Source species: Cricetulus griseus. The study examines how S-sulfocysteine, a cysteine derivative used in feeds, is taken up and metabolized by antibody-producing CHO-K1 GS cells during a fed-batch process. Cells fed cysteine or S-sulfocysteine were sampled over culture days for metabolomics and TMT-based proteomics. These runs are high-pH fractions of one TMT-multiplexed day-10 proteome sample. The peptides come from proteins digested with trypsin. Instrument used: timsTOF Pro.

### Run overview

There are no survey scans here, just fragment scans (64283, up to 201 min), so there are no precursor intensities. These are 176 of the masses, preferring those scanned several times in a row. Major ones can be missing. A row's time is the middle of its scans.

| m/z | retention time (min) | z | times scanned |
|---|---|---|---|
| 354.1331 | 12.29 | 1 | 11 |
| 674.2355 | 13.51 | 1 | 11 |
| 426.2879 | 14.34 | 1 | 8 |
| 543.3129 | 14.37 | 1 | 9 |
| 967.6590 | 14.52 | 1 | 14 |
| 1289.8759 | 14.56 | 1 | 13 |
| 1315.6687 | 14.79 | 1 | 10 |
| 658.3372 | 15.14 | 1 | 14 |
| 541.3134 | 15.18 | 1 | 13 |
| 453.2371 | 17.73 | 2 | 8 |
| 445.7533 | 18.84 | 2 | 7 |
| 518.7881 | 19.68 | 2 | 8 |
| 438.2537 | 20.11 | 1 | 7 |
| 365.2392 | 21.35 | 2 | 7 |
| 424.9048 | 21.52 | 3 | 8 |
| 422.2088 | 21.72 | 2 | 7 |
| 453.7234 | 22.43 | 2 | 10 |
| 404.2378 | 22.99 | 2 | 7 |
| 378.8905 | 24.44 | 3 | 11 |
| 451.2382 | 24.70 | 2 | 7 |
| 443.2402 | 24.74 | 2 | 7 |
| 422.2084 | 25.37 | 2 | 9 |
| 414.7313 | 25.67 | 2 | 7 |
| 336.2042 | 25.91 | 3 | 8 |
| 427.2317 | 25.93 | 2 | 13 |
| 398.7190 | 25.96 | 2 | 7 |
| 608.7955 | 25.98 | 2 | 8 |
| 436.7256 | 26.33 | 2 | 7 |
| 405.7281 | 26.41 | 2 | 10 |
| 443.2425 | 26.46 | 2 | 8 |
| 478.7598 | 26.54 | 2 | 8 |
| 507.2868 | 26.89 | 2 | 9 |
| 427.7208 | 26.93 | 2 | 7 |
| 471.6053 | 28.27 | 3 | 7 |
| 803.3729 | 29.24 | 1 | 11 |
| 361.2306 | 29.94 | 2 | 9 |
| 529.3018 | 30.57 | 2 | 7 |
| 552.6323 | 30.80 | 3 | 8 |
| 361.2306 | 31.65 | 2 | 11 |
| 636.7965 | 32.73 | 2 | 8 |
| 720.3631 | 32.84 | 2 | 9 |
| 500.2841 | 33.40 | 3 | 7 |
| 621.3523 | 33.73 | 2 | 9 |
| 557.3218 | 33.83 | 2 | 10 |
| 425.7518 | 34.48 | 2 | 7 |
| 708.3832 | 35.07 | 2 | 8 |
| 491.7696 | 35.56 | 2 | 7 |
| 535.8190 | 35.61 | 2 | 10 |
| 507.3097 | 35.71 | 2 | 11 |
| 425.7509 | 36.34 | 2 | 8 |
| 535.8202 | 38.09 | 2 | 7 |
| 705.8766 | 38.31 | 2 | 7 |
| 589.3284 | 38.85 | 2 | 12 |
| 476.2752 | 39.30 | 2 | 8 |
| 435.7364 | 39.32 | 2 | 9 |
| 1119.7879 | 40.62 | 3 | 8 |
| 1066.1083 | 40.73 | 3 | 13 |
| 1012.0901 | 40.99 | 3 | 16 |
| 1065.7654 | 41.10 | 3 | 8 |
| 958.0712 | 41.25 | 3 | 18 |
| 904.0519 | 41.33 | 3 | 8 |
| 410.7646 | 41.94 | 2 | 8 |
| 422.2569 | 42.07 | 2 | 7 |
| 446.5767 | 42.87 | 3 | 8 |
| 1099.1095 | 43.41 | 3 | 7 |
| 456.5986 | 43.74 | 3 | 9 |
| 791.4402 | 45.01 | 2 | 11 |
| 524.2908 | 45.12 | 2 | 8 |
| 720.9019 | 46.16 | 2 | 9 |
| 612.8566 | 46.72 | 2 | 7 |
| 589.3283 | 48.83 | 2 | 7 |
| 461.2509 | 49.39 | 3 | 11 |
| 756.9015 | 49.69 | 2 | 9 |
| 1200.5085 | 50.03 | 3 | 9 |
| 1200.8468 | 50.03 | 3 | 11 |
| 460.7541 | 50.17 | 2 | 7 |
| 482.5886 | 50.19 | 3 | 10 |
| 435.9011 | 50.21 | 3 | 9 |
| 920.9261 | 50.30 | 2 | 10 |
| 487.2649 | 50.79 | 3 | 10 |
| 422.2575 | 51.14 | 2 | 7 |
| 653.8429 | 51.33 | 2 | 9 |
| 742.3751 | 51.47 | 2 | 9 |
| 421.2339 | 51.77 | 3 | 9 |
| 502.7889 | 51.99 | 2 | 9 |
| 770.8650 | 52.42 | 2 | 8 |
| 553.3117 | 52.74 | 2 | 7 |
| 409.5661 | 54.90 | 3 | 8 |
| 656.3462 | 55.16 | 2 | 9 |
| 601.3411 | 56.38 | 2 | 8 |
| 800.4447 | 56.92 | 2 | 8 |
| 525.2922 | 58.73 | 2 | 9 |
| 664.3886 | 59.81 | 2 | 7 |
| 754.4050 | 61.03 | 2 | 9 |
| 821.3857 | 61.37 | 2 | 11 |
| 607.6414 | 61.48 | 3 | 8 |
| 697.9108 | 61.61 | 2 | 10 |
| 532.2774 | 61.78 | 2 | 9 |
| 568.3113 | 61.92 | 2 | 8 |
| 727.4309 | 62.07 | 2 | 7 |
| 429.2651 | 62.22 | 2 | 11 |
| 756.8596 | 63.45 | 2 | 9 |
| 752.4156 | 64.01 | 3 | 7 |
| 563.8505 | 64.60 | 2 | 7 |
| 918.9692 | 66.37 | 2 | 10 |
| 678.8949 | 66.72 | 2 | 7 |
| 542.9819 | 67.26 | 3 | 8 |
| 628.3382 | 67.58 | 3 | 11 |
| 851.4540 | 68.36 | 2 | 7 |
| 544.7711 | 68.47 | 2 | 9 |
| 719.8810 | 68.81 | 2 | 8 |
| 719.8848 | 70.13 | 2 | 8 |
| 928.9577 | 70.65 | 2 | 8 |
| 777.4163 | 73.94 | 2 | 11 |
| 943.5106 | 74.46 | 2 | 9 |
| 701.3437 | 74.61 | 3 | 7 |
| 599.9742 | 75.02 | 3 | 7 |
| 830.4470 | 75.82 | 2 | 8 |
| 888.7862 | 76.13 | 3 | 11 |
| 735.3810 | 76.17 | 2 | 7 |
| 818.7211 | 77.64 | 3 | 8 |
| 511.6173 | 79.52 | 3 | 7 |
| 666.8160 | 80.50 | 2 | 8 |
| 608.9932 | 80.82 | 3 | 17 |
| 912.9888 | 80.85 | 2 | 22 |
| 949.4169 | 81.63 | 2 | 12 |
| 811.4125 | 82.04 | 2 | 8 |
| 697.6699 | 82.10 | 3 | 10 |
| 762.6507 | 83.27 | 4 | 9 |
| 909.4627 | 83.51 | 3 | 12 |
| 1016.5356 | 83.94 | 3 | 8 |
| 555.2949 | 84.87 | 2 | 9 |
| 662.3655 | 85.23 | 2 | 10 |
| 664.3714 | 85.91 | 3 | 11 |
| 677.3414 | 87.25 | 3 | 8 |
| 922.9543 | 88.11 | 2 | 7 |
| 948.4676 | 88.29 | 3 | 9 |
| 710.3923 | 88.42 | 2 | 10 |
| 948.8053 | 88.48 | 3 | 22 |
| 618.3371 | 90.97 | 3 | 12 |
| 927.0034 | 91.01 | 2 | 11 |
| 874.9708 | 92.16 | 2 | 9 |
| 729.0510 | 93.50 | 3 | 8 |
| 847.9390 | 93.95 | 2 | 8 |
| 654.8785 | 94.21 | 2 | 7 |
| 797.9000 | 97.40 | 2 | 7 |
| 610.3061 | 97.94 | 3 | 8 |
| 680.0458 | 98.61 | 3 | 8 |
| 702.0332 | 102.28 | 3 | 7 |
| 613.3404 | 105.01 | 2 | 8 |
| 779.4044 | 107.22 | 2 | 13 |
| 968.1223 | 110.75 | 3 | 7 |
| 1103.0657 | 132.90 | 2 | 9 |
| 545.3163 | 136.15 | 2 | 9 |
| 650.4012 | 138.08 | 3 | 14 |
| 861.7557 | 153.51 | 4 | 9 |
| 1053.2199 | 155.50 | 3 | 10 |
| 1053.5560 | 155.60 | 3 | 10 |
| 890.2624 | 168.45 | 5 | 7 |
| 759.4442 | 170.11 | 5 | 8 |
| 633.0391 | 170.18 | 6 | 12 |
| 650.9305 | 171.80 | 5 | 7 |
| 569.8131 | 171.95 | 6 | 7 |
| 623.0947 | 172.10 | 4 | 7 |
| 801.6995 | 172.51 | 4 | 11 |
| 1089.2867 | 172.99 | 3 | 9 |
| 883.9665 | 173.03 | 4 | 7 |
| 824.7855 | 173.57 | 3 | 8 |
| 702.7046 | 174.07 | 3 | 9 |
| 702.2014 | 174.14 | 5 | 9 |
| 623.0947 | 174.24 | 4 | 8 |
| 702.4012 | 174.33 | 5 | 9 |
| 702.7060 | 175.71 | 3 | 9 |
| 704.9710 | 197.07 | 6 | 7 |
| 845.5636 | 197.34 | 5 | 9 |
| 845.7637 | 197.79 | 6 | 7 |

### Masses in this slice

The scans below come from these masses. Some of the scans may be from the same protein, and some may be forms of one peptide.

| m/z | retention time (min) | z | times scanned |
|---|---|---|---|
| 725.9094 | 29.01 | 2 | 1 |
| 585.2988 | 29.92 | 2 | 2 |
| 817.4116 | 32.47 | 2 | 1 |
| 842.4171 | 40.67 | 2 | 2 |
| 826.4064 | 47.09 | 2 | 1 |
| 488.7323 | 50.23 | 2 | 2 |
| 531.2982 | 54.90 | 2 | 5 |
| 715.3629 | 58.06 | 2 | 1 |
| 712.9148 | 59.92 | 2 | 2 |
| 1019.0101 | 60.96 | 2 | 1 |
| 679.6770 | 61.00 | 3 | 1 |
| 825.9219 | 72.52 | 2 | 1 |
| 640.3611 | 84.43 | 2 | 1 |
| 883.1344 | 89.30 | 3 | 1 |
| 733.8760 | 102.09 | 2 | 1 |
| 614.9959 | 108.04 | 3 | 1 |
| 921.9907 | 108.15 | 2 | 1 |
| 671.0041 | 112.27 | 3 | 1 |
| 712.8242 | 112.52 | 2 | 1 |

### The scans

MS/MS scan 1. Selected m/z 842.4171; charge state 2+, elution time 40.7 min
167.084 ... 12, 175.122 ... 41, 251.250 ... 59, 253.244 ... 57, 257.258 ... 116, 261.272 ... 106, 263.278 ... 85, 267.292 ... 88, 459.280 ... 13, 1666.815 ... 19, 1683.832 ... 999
Labelled peaks: 175.12: y1, 1683.83: p
Match: [TMTpro]-GAQTQTQEEMTR
Confidence: 0.60
Protein: Follistatin-related protein 1 (Fstl1, A0A8C2MME4), if the peptide is right

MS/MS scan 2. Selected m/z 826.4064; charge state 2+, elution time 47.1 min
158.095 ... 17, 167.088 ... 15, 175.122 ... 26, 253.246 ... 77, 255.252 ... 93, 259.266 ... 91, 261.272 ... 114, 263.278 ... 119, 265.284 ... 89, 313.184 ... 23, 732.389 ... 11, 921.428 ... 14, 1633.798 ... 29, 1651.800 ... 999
Labelled peaks: 175.12: y1, 732.39: b4, 158.10: y1-NH3, 1651.80: p
Match: [TMTpro]-QSPDGSC[Carbamidomethyl]SVPSAR
Confidence: 0.60
Protein: Leucyl-cystinyl aminopeptidase (H671_2g6297, A0A061IDG6), if the peptide is right

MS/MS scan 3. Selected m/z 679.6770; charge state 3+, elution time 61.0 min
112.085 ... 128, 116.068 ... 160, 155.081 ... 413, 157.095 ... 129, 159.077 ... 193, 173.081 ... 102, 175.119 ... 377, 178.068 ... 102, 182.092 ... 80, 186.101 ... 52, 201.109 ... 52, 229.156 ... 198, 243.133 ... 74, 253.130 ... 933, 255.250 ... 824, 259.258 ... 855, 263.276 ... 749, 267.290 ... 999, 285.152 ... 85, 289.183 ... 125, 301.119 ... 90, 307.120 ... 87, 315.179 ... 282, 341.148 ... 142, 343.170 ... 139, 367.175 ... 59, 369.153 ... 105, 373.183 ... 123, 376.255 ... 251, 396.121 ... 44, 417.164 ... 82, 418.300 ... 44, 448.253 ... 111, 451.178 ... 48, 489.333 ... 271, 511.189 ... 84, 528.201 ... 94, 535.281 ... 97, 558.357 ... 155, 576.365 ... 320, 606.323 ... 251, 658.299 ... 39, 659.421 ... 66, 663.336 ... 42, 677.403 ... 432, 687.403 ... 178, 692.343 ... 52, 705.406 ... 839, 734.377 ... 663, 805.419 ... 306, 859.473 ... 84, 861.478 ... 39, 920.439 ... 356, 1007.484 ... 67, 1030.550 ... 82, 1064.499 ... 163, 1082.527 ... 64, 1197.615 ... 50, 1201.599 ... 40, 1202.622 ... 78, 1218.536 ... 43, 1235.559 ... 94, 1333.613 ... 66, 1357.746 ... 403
Labelled peaks: 175.12: y1, 448.25: y4, 535.28: y5, 606.32: y6, 734.38: y8, 805.42: y9, 920.44: y10, 1007.48: y11, 1064.50: y12, 1235.56: y14, 376.26: b1, 489.33: b2, 576.37: b3, 705.41: b4, 859.47: b6, 1030.55: b8, 1218.54: y14-NH3, 658.30: y15-NH3++, 558.36: b3-H2O, 687.40: b4-H2O, 528.20: internal-PGNGSD
Match: [TMTpro]-ALSEPGNGSDAGAASTTAR
Confidence: 0.99
Protein: Short-chain specific acyl-CoA dehydrogenase, mitochondrial (Acads, G3HI59)

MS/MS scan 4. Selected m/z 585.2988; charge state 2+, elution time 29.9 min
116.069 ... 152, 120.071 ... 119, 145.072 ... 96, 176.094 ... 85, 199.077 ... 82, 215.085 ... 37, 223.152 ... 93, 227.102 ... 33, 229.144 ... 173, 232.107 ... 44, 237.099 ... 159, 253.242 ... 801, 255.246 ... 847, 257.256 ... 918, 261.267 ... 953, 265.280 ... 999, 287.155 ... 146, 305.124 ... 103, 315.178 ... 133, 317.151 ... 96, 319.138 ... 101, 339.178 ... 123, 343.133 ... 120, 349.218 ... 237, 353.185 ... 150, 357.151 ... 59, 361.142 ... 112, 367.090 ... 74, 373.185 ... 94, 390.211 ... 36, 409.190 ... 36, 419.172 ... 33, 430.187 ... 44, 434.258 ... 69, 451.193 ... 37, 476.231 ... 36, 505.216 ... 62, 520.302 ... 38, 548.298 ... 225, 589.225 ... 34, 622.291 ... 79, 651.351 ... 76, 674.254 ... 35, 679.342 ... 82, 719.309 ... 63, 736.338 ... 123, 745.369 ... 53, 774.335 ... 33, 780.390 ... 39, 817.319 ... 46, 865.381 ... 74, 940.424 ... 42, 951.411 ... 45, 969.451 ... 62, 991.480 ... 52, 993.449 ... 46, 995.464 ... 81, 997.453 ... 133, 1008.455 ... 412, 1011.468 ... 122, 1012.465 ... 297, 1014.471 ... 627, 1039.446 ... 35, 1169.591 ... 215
Labelled peaks: 390.21: y3, 622.29: y5, 736.34: y6, 434.26: b1, 548.30: b2, 679.34: b3, 780.39: b4, 995.46: b6, 373.19: y3-NH3, 719.31: y6-NH3, 520.30: a2, 651.35: a3, 1169.59: p
Match: [TMTpro]-ENMTSQR
Confidence: 0.90
Protein: Golgi SNAP receptor complex member 1 (GOSR1, O08522)

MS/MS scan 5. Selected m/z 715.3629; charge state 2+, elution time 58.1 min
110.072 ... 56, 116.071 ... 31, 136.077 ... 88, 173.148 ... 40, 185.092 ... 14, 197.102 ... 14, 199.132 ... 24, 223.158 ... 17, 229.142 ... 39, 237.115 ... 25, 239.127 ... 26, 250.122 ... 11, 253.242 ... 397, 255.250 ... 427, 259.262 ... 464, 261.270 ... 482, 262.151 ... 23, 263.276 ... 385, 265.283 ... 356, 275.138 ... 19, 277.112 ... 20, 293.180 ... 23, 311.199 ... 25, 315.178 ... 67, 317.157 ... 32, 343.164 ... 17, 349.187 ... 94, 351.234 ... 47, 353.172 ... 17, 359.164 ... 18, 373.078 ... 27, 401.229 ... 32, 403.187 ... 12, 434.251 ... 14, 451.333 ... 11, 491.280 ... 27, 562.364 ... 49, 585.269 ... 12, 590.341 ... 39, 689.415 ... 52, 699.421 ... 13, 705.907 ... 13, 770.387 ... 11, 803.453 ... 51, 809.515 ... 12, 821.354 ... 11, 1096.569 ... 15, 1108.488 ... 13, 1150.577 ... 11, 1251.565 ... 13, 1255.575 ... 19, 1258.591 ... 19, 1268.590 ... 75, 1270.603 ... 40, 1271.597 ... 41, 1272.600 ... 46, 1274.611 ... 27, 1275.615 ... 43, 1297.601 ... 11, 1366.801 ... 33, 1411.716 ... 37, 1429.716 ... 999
Labelled peaks: 262.15: y2, 491.28: b2, 590.34: b3, 689.42: b4, 803.45: b5, 359.16: y3-H2O, 1150.58: b8-H2O, 1429.72: p, 136.08: imm. Y
Match: [TMTpro]-GEVVNYSDSR
Confidence: 0.90
Protein: GTP-binding protein 2 (Gtpbp2, A0A8C2LLL8)

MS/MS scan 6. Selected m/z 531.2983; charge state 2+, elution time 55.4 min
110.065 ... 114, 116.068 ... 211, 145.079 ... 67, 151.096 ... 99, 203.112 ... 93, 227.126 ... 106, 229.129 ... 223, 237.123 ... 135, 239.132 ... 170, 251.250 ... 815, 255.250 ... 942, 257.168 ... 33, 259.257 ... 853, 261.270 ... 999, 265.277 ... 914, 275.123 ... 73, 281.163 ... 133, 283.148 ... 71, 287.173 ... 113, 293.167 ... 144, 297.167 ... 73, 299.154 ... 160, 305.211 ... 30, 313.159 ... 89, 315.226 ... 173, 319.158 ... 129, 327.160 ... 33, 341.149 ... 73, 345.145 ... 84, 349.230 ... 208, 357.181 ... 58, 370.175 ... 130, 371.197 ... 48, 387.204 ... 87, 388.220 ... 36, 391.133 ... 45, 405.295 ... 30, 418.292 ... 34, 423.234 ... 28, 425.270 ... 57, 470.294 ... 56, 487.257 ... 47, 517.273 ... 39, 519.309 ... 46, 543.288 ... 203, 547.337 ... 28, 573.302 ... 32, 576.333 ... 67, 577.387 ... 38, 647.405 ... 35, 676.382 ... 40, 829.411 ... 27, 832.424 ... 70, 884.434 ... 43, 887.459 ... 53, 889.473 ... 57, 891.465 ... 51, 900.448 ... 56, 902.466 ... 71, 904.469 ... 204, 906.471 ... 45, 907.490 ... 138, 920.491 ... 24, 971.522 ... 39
Labelled peaks: 387.20: y3, 543.29: y5, 519.31: b2, 576.33: b3, 370.18: y3-NH3
Match: [TMTpro]-VDGVPDR
Confidence: 0.80
Protein: Chromatin assembly factor 1 subunit A (Chaf1a, G3HCF9), if the peptide is right

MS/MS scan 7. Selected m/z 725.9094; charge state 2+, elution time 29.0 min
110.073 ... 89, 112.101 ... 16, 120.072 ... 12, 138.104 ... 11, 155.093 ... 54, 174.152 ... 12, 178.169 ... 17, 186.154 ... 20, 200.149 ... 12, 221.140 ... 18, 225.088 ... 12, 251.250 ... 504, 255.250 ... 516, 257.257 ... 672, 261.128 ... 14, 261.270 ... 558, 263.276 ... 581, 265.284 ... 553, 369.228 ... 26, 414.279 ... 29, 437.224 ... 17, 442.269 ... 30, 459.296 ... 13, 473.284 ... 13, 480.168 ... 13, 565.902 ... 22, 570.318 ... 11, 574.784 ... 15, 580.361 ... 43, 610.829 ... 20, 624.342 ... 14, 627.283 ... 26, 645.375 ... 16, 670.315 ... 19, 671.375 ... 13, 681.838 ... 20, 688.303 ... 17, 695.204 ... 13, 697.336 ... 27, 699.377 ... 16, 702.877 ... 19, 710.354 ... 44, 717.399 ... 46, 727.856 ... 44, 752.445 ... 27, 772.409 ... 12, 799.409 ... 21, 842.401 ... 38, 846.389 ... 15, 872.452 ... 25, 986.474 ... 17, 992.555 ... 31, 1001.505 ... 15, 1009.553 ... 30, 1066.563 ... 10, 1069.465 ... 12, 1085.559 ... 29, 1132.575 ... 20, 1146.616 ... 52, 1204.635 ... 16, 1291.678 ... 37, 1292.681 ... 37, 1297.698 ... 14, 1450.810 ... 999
Labelled peaks: 580.36: y2, 752.45: y4, 1009.55: y6, 442.27: b1, 699.38: b3, 414.28: a1, 671.38: a3, 717.40: p-NH3++, 1450.81: p, 110.07: imm. H
Match: [TMTpro]-HQETAEK[TMTpro]
Confidence: 0.85
Protein: Follistatin-related protein 1 (Fstl1, A0A8C2MME4)

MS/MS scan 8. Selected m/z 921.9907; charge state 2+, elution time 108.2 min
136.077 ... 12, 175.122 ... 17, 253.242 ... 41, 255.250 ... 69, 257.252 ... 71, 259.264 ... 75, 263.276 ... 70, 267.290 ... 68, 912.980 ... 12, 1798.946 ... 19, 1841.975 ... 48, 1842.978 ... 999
Labelled peaks: 175.12: y1, 912.98: p-H2O++, 1842.98: p, 136.08: imm. Y
Match: [TMTpro]-ITEIYEGTSEIQR
Confidence: 0.60
Protein: Short-chain specific acyl-CoA dehydrogenase, mitochondrial (Acads, G3HI59), if the peptide is right

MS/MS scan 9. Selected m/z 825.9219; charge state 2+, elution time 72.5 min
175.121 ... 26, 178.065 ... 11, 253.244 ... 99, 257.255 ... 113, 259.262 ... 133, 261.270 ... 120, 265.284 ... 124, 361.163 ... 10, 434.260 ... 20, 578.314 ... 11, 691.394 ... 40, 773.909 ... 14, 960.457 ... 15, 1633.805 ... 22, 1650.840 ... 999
Labelled peaks: 175.12: y1, 960.46: y8, 434.26: b1, 578.31: b3, 691.39: b4
Match: [TMTpro]-ESGIPTC[Carbamidomethyl]QGELR
Confidence: 0.90
Protein: Prolyl 3-hydroxylase OGFOD1 (H671_3g8736, A0A061IFR3)

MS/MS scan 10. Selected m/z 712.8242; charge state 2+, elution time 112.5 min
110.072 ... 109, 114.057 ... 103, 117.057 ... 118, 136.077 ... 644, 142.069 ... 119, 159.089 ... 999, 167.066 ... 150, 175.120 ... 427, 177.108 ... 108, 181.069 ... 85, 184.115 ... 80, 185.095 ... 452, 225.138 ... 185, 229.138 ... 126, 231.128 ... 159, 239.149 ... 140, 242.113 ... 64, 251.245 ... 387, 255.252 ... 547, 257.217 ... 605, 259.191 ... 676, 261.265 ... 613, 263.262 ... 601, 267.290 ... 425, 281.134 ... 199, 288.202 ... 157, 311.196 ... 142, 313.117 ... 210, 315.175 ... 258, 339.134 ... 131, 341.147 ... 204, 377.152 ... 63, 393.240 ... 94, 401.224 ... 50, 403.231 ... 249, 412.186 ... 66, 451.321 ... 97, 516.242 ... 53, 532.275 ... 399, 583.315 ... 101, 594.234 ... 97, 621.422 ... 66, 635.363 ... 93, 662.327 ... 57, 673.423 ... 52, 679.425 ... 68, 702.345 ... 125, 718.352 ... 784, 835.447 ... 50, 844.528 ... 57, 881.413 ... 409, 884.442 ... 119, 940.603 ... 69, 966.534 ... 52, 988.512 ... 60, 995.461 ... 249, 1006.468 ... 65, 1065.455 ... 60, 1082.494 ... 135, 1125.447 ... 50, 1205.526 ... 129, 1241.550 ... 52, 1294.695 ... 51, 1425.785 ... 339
Labelled peaks: 175.12: y1, 288.20: y2, 403.23: y3, 532.28: y4, 718.35: y5, 881.41: y6, 995.46: y7, 1082.49: y8, 114.06: b1, 185.10: b2, 242.11: b3, 1065.46: y8-NH3, 412.19: b5-H2O, 136.08: imm. Y, 159.09: imm. W
Match: [Acetyl]-AAGTSNYWEDLR
Confidence: 0.99
Protein: Golgi SNAP receptor complex member 1 (GOSR1, O08522)

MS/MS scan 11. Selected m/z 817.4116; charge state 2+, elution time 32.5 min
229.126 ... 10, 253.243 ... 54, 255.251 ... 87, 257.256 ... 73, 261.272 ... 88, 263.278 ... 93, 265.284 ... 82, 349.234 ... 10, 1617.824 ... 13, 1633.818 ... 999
Labelled peaks: 229.13: y2-NH3, 1633.82: p
Match: [TMTpro]-QAGGAGAEGAAGGEAR
Confidence: 0.60
Protein: Myristoylated alanine-rich C-kinase substrate (Marcks, A0A3L7I4Q7), if the peptide is right

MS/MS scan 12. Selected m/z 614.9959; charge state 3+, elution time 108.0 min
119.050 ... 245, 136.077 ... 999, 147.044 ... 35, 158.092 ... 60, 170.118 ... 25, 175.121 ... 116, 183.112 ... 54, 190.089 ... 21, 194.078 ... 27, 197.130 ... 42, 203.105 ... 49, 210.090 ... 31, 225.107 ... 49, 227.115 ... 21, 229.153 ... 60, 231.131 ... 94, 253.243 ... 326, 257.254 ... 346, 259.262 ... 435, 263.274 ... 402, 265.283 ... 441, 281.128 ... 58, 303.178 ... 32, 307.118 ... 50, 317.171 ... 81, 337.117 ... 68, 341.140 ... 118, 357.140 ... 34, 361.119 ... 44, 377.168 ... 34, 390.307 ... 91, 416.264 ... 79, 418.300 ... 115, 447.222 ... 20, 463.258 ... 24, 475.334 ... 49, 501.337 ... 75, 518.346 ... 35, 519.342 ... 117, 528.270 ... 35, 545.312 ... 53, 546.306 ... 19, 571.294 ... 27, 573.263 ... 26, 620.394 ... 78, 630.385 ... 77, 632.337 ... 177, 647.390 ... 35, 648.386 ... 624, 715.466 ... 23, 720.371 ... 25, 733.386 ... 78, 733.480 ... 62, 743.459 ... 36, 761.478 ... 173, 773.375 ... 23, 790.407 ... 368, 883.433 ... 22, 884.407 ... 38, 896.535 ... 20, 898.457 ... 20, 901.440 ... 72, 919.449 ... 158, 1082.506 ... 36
Labelled peaks: 175.12: y1, 303.18: y2, 416.26: y3, 545.31: y4, 632.34: y5, 733.39: y6, 790.41: y7, 919.45: y8, 1082.51: y9, 418.30: b1, 519.34: b2, 648.39: b3, 761.48: b4, 158.09: y1-NH3, 528.27: y4-NH3, 773.38: y7-NH3, 901.44: y8-H2O, 501.34: b2-H2O, 630.39: b3-H2O, 743.46: b4-H2O, 390.31: a1, 620.39: a3, 733.48: a4, 136.08: imm. Y
Match: [TMTpro]-ITEIYEGTSEIQR
Confidence: 0.99
Protein: Short-chain specific acyl-CoA dehydrogenase, mitochondrial (Acads, G3HI59)

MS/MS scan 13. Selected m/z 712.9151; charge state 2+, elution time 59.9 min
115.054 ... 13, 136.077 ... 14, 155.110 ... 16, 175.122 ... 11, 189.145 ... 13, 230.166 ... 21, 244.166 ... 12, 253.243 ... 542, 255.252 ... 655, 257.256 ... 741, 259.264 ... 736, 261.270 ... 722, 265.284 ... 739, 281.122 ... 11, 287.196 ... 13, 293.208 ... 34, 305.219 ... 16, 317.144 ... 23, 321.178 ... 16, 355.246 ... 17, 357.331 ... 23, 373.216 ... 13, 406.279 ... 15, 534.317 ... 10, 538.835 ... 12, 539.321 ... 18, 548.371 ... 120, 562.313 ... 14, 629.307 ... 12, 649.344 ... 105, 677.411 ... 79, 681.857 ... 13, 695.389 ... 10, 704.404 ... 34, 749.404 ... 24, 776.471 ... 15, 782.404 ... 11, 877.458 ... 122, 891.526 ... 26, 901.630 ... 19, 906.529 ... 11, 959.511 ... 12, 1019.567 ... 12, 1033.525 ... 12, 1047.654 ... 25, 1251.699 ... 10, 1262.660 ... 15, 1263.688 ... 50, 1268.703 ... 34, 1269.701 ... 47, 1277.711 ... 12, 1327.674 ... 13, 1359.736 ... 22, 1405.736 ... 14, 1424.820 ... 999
Labelled peaks: 548.37: y2, 677.41: y3, 776.47: y4, 1019.57: y6, 534.32: b2, 649.34: b3, 877.46: b5, 704.40: p-NH3++, 1424.82: p
Match: [TMTpro]-TQDVEPK[TMTpro]
Confidence: 0.90
Protein: Tensin-1 (A0A8C2MKQ4)

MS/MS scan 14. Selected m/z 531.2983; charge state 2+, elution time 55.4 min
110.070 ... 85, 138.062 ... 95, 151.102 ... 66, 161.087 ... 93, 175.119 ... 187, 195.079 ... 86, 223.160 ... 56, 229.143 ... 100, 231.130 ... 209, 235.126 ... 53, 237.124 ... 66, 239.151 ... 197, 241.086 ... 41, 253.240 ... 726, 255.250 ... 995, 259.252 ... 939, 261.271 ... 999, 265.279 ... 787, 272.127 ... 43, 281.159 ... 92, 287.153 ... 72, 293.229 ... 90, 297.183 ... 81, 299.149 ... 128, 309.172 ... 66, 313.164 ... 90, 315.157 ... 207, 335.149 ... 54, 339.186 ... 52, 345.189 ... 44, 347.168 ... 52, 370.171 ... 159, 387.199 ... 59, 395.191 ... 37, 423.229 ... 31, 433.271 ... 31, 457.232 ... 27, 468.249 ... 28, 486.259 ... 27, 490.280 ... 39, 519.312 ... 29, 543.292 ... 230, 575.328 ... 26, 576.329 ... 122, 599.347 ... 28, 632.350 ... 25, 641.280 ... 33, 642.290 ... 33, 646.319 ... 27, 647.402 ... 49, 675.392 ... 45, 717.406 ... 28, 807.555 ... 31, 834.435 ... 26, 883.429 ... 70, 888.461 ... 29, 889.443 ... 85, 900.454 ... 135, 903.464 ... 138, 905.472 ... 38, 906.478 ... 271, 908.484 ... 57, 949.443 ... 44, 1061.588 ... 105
Labelled peaks: 175.12: y1, 387.20: y3, 486.26: y4, 543.29: y5, 519.31: b2, 576.33: b3, 675.39: b4, 370.17: y3-NH3, 468.25: y4-H2O, 235.13: y4-NH3++, 641.28: y6-NH3, 647.40: a4, 1061.59: p
Match: [TMTpro]-VDGVPDR
Confidence: 0.85
Protein: Chromatin assembly factor 1 subunit A (Chaf1a, G3HCF9)

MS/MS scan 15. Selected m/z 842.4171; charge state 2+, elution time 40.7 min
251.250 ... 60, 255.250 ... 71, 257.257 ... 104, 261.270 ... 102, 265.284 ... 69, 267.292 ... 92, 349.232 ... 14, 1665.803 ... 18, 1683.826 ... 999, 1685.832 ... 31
Labelled peaks: 1683.83: p
Match: [TMTpro]-GAQTQTQEEMTR
Confidence: 0.60
Protein: Follistatin-related protein 1 (Fstl1, A0A8C2MME4), if the peptide is right

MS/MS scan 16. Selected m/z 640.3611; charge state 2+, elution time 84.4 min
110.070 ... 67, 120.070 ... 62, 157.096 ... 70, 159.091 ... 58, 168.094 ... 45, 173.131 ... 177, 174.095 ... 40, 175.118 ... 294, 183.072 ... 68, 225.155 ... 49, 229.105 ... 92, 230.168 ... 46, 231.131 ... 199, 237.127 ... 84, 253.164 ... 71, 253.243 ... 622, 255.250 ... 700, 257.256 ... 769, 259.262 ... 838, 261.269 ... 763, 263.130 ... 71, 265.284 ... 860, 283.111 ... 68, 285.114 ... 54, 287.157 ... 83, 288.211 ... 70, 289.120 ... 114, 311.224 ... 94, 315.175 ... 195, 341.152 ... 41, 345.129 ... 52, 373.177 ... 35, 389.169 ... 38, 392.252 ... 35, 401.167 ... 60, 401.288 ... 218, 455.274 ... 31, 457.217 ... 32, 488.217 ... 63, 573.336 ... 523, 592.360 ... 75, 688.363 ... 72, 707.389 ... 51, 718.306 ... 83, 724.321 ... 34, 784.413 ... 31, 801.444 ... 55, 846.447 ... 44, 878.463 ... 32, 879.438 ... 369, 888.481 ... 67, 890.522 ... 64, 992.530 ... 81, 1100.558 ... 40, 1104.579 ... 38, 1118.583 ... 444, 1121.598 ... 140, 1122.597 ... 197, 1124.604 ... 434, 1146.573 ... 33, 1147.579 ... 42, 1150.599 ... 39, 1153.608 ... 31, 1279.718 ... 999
Labelled peaks: 175.12: y1, 401.29: y3, 573.34: y5, 688.36: y6, 801.44: y7, 888.48: y8, 392.25: b1, 592.36: b3, 707.39: b4, 879.44: b6, 992.53: b7, 784.41: y7-NH3, 1279.72: p
Match: [TMTpro]-SSLDGDIIR
Confidence: 0.99
Protein: Leucyl-cystinyl aminopeptidase (H671_2g6297, A0A061IDG6)

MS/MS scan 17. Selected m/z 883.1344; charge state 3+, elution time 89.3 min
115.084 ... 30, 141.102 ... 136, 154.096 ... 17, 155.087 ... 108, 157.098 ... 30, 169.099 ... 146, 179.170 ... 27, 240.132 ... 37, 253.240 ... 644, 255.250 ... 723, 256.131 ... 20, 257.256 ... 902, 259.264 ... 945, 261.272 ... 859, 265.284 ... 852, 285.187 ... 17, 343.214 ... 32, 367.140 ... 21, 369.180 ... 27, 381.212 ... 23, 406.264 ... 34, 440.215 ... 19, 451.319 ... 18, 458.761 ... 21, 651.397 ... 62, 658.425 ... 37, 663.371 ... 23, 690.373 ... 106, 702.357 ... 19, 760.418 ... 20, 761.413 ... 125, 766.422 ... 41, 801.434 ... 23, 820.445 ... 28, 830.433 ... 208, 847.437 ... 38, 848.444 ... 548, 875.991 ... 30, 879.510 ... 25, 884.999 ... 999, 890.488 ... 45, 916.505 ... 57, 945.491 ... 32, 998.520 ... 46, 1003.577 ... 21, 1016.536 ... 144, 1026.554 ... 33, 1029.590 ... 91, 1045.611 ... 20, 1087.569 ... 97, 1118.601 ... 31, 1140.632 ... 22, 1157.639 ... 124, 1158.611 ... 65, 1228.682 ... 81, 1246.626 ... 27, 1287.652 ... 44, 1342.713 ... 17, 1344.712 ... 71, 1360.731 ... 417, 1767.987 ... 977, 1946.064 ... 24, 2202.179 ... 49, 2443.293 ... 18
Labelled peaks: 1360.73: y10, 690.37: b4, 761.41: b5, 848.44: b6, 945.49: b7, 1016.54: b8, 1087.57: b9, 1158.61: b10, 1287.65: b11, 1118.60: y7-NH3, 1342.71: y10-H2O, 830.43: b6-H2O, 998.52: b8-H2O, 820.45: a6
Match: [TMTpro]-VNGDASPAAAEPGAK[TMTpro]EELQAN
Confidence: 0.90
Protein: Myristoylated alanine-rich C-kinase substrate (Marcks, A0A3L7I4Q7)

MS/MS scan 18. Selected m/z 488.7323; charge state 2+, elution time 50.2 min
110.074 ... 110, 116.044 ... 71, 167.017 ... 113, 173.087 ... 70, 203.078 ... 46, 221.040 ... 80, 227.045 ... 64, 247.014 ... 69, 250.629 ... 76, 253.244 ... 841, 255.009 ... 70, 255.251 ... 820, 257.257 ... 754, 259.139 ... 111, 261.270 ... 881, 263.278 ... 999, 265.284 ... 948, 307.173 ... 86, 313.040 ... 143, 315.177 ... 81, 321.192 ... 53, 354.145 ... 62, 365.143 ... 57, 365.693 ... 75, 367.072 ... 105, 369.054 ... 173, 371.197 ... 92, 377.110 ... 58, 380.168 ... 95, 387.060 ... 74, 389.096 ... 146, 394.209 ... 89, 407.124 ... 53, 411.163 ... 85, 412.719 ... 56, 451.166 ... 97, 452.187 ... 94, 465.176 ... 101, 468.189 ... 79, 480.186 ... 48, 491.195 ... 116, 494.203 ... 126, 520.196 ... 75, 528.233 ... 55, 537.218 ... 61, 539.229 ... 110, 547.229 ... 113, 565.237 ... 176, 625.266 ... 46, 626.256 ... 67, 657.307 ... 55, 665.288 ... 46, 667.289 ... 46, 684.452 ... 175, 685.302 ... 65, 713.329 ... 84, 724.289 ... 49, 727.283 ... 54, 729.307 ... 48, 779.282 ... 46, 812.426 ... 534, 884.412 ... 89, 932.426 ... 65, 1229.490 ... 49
Labelled peaks: no assignments
Match: unknown

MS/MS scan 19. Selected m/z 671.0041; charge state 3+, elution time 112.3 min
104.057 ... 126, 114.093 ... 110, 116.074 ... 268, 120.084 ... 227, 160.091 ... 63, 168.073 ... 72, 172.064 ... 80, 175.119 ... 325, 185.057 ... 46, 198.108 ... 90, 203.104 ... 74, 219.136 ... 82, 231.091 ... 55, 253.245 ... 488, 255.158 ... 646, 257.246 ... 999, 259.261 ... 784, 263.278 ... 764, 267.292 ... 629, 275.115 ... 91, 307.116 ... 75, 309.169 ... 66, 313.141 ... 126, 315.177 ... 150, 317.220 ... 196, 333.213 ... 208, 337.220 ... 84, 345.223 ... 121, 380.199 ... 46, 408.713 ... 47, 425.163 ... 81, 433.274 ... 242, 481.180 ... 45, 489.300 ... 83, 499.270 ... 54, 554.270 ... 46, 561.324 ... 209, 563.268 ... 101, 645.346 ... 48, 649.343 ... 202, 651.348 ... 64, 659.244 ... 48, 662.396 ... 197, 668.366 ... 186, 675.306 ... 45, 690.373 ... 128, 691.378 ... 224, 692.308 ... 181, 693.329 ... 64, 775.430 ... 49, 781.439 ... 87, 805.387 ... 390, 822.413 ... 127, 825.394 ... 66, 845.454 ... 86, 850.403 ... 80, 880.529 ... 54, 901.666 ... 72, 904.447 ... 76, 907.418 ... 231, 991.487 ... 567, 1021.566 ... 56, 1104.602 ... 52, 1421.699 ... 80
Labelled peaks: 175.12: y1, 563.27: y4, 692.31: y5, 805.39: y6, 904.45: y7, 991.49: y8, 433.27: b1, 561.32: b2, 690.37: b3, 850.40: b4, 907.42: b5, 822.41: a4
Match: [TMTpro]-QQEC[Carbamidomethyl]GISVLEQMER
Confidence: 0.99
Protein: Evolutionarily conserved signaling intermediate in Toll pathway, mitochondrial (Ecsit, A0A9J7GY04)

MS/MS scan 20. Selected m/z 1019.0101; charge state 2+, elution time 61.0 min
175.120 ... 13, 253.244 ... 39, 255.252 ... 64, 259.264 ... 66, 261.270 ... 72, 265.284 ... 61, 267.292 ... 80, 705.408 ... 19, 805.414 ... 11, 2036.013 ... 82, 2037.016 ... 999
The same neutral mass as scan 3, at another charge and at about the same time. Recurring here: scan 3's b4, y1 and y9.
Labelled peaks: 175.12: y1, 805.41: y9, 705.41: b4, 2037.02: p
Match: [TMTpro]-ALSEPGNGSDAGAASTTAR
Confidence: 0.60
Protein: Short-chain specific acyl-CoA dehydrogenase, mitochondrial (Acads, G3HI59), if the peptide is right

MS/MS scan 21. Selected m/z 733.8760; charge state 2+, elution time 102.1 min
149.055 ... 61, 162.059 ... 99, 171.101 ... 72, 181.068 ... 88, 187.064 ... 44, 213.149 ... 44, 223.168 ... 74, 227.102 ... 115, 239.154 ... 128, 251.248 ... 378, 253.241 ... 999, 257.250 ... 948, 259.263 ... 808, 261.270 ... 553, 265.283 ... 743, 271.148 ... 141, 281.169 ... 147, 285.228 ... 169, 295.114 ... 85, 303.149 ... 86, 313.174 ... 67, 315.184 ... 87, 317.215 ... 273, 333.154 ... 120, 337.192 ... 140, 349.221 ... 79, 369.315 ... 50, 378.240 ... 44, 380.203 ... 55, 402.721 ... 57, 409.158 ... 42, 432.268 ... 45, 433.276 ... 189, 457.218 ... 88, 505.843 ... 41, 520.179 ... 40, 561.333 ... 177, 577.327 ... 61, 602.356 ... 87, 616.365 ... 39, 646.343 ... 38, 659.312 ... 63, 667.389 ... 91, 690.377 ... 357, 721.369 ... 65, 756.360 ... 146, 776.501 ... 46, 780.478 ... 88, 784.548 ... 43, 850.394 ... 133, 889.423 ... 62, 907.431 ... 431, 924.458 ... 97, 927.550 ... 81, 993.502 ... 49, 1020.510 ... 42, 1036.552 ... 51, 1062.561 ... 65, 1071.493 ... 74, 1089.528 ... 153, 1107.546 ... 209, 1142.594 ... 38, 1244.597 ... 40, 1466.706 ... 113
Compared with scan 19, the neutral mass is about 544.25 Da lighter. Shared peaks include that scan's b1, b2, b3 and b5.
Labelled peaks: 433.28: b1, 561.33: b2, 690.38: b3, 907.43: b5, 1020.51: b6, 1107.55: b7, 889.42: b5-H2O, 1089.53: b7-H2O
Match: [TMTpro]-QQEC[Carbamidomethyl]GISVLE
Confidence: 0.99
Protein: Evolutionarily conserved signaling intermediate in Toll pathway, mitochondrial (Ecsit, A0A9J7GY04)

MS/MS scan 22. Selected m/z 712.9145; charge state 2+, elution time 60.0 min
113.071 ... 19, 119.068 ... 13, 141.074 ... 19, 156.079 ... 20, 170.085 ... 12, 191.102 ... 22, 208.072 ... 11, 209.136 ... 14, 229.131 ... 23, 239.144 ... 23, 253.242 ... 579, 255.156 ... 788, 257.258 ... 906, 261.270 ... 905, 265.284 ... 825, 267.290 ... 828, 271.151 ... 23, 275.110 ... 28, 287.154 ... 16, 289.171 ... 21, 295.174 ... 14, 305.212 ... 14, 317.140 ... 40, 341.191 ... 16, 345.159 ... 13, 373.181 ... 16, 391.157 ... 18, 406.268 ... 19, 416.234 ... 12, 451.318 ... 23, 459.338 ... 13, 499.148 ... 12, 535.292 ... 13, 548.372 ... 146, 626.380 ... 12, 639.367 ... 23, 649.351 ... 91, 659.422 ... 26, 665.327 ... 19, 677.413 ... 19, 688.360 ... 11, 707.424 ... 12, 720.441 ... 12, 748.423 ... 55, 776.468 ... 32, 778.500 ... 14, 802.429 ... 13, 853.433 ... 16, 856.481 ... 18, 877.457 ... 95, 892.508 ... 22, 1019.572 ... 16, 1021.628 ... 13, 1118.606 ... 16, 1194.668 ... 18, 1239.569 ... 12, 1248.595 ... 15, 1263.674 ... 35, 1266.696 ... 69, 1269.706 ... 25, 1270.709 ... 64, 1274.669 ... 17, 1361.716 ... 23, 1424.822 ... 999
The same precursor as scan 13 and at about the same time. The peaks in common include that scan's b3, b5, y2, y3 and y6.
Labelled peaks: 451.32: y1, 548.37: y2, 677.41: y3, 1019.57: y6, 406.27: b1, 649.35: b3, 748.42: b4, 877.46: b5, 1424.82: p, 305.21: cleaved tag
Match: [TMTpro]-TQDVEPK[TMTpro]
Confidence: 0.90
Protein: Tensin-1 (A0A8C2MKQ4)

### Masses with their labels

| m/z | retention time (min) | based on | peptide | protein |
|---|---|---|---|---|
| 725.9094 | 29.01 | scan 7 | [TMTpro]-HQETAEK[TMTpro] | Fstl1 |
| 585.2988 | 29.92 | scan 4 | [TMTpro]-ENMTSQR | GOSR1 |
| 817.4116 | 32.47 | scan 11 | [TMTpro]-QAGGAGAEGAAGGEAR (uncertain) | Marcks, if the peptide is right |
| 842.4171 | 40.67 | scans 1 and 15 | [TMTpro]-GAQTQTQEEMTR (uncertain) | Fstl1, if the peptide is right |
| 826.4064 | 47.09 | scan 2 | [TMTpro]-QSPDGSC[Carbamidomethyl]SVPSAR (uncertain) | Leucyl-cystinyl aminopeptidase (A0A061IDG6), if the peptide is right |
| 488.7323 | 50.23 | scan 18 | not assigned | - |
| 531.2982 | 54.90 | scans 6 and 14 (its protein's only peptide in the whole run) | [TMTpro]-VDGVPDR | Chaf1a (rests on one peptide) |
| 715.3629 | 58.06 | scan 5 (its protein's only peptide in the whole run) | [TMTpro]-GEVVNYSDSR | Gtpbp2 (rests on one peptide) |
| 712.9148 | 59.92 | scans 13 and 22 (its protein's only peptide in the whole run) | [TMTpro]-TQDVEPK[TMTpro] | Tensin-1 (A0A8C2MKQ4) (rests on one peptide) |
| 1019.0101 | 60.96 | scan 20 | [TMTpro]-ALSEPGNGSDAGAASTTAR (uncertain) | Acads, if the peptide is right |
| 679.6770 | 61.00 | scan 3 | [TMTpro]-ALSEPGNGSDAGAASTTAR | Acads |
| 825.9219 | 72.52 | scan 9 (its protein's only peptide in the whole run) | [TMTpro]-ESGIPTC[Carbamidomethyl]QGELR | Prolyl 3-hydroxylase OGFOD1 (A0A061IFR3) (rests on one peptide) |
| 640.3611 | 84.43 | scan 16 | [TMTpro]-SSLDGDIIR | Leucyl-cystinyl aminopeptidase (A0A061IDG6) |
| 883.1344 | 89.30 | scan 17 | [TMTpro]-VNGDASPAAAEPGAK[TMTpro]EELQAN | Marcks |
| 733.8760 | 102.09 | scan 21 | [TMTpro]-QQEC[Carbamidomethyl]GISVLE | Ecsit |
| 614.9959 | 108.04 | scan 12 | [TMTpro]-ITEIYEGTSEIQR | Acads |
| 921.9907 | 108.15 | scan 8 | [TMTpro]-ITEIYEGTSEIQR (uncertain) | Acads, if the peptide is right |
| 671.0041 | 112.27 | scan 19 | [TMTpro]-QQEC[Carbamidomethyl]GISVLEQMER | Ecsit |
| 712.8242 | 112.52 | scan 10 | [Acetyl]-AAGTSNYWEDLR | GOSR1 |

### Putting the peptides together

- Scans 3 and 12: 2 peptides of Short-chain specific acyl-CoA dehydrogenase, mitochondrial (Acads, G3HI59). These scans cover residues 153-171 and 387-399 of its 412 residues. Scans 8 and 20 may belong here too.
- Scans 4 and 10: 2 peptides of Golgi SNAP receptor complex member 1 (GOSR1, O08522). These scans cover residues 2-13 and 189-195 of its 250 residues.
- Scans 19 and 21: 2 peptides of Evolutionarily conserved signaling intermediate in Toll pathway, mitochondrial (Ecsit, A0A9J7GY04). These scans cover residues 157-170 of its 467 residues.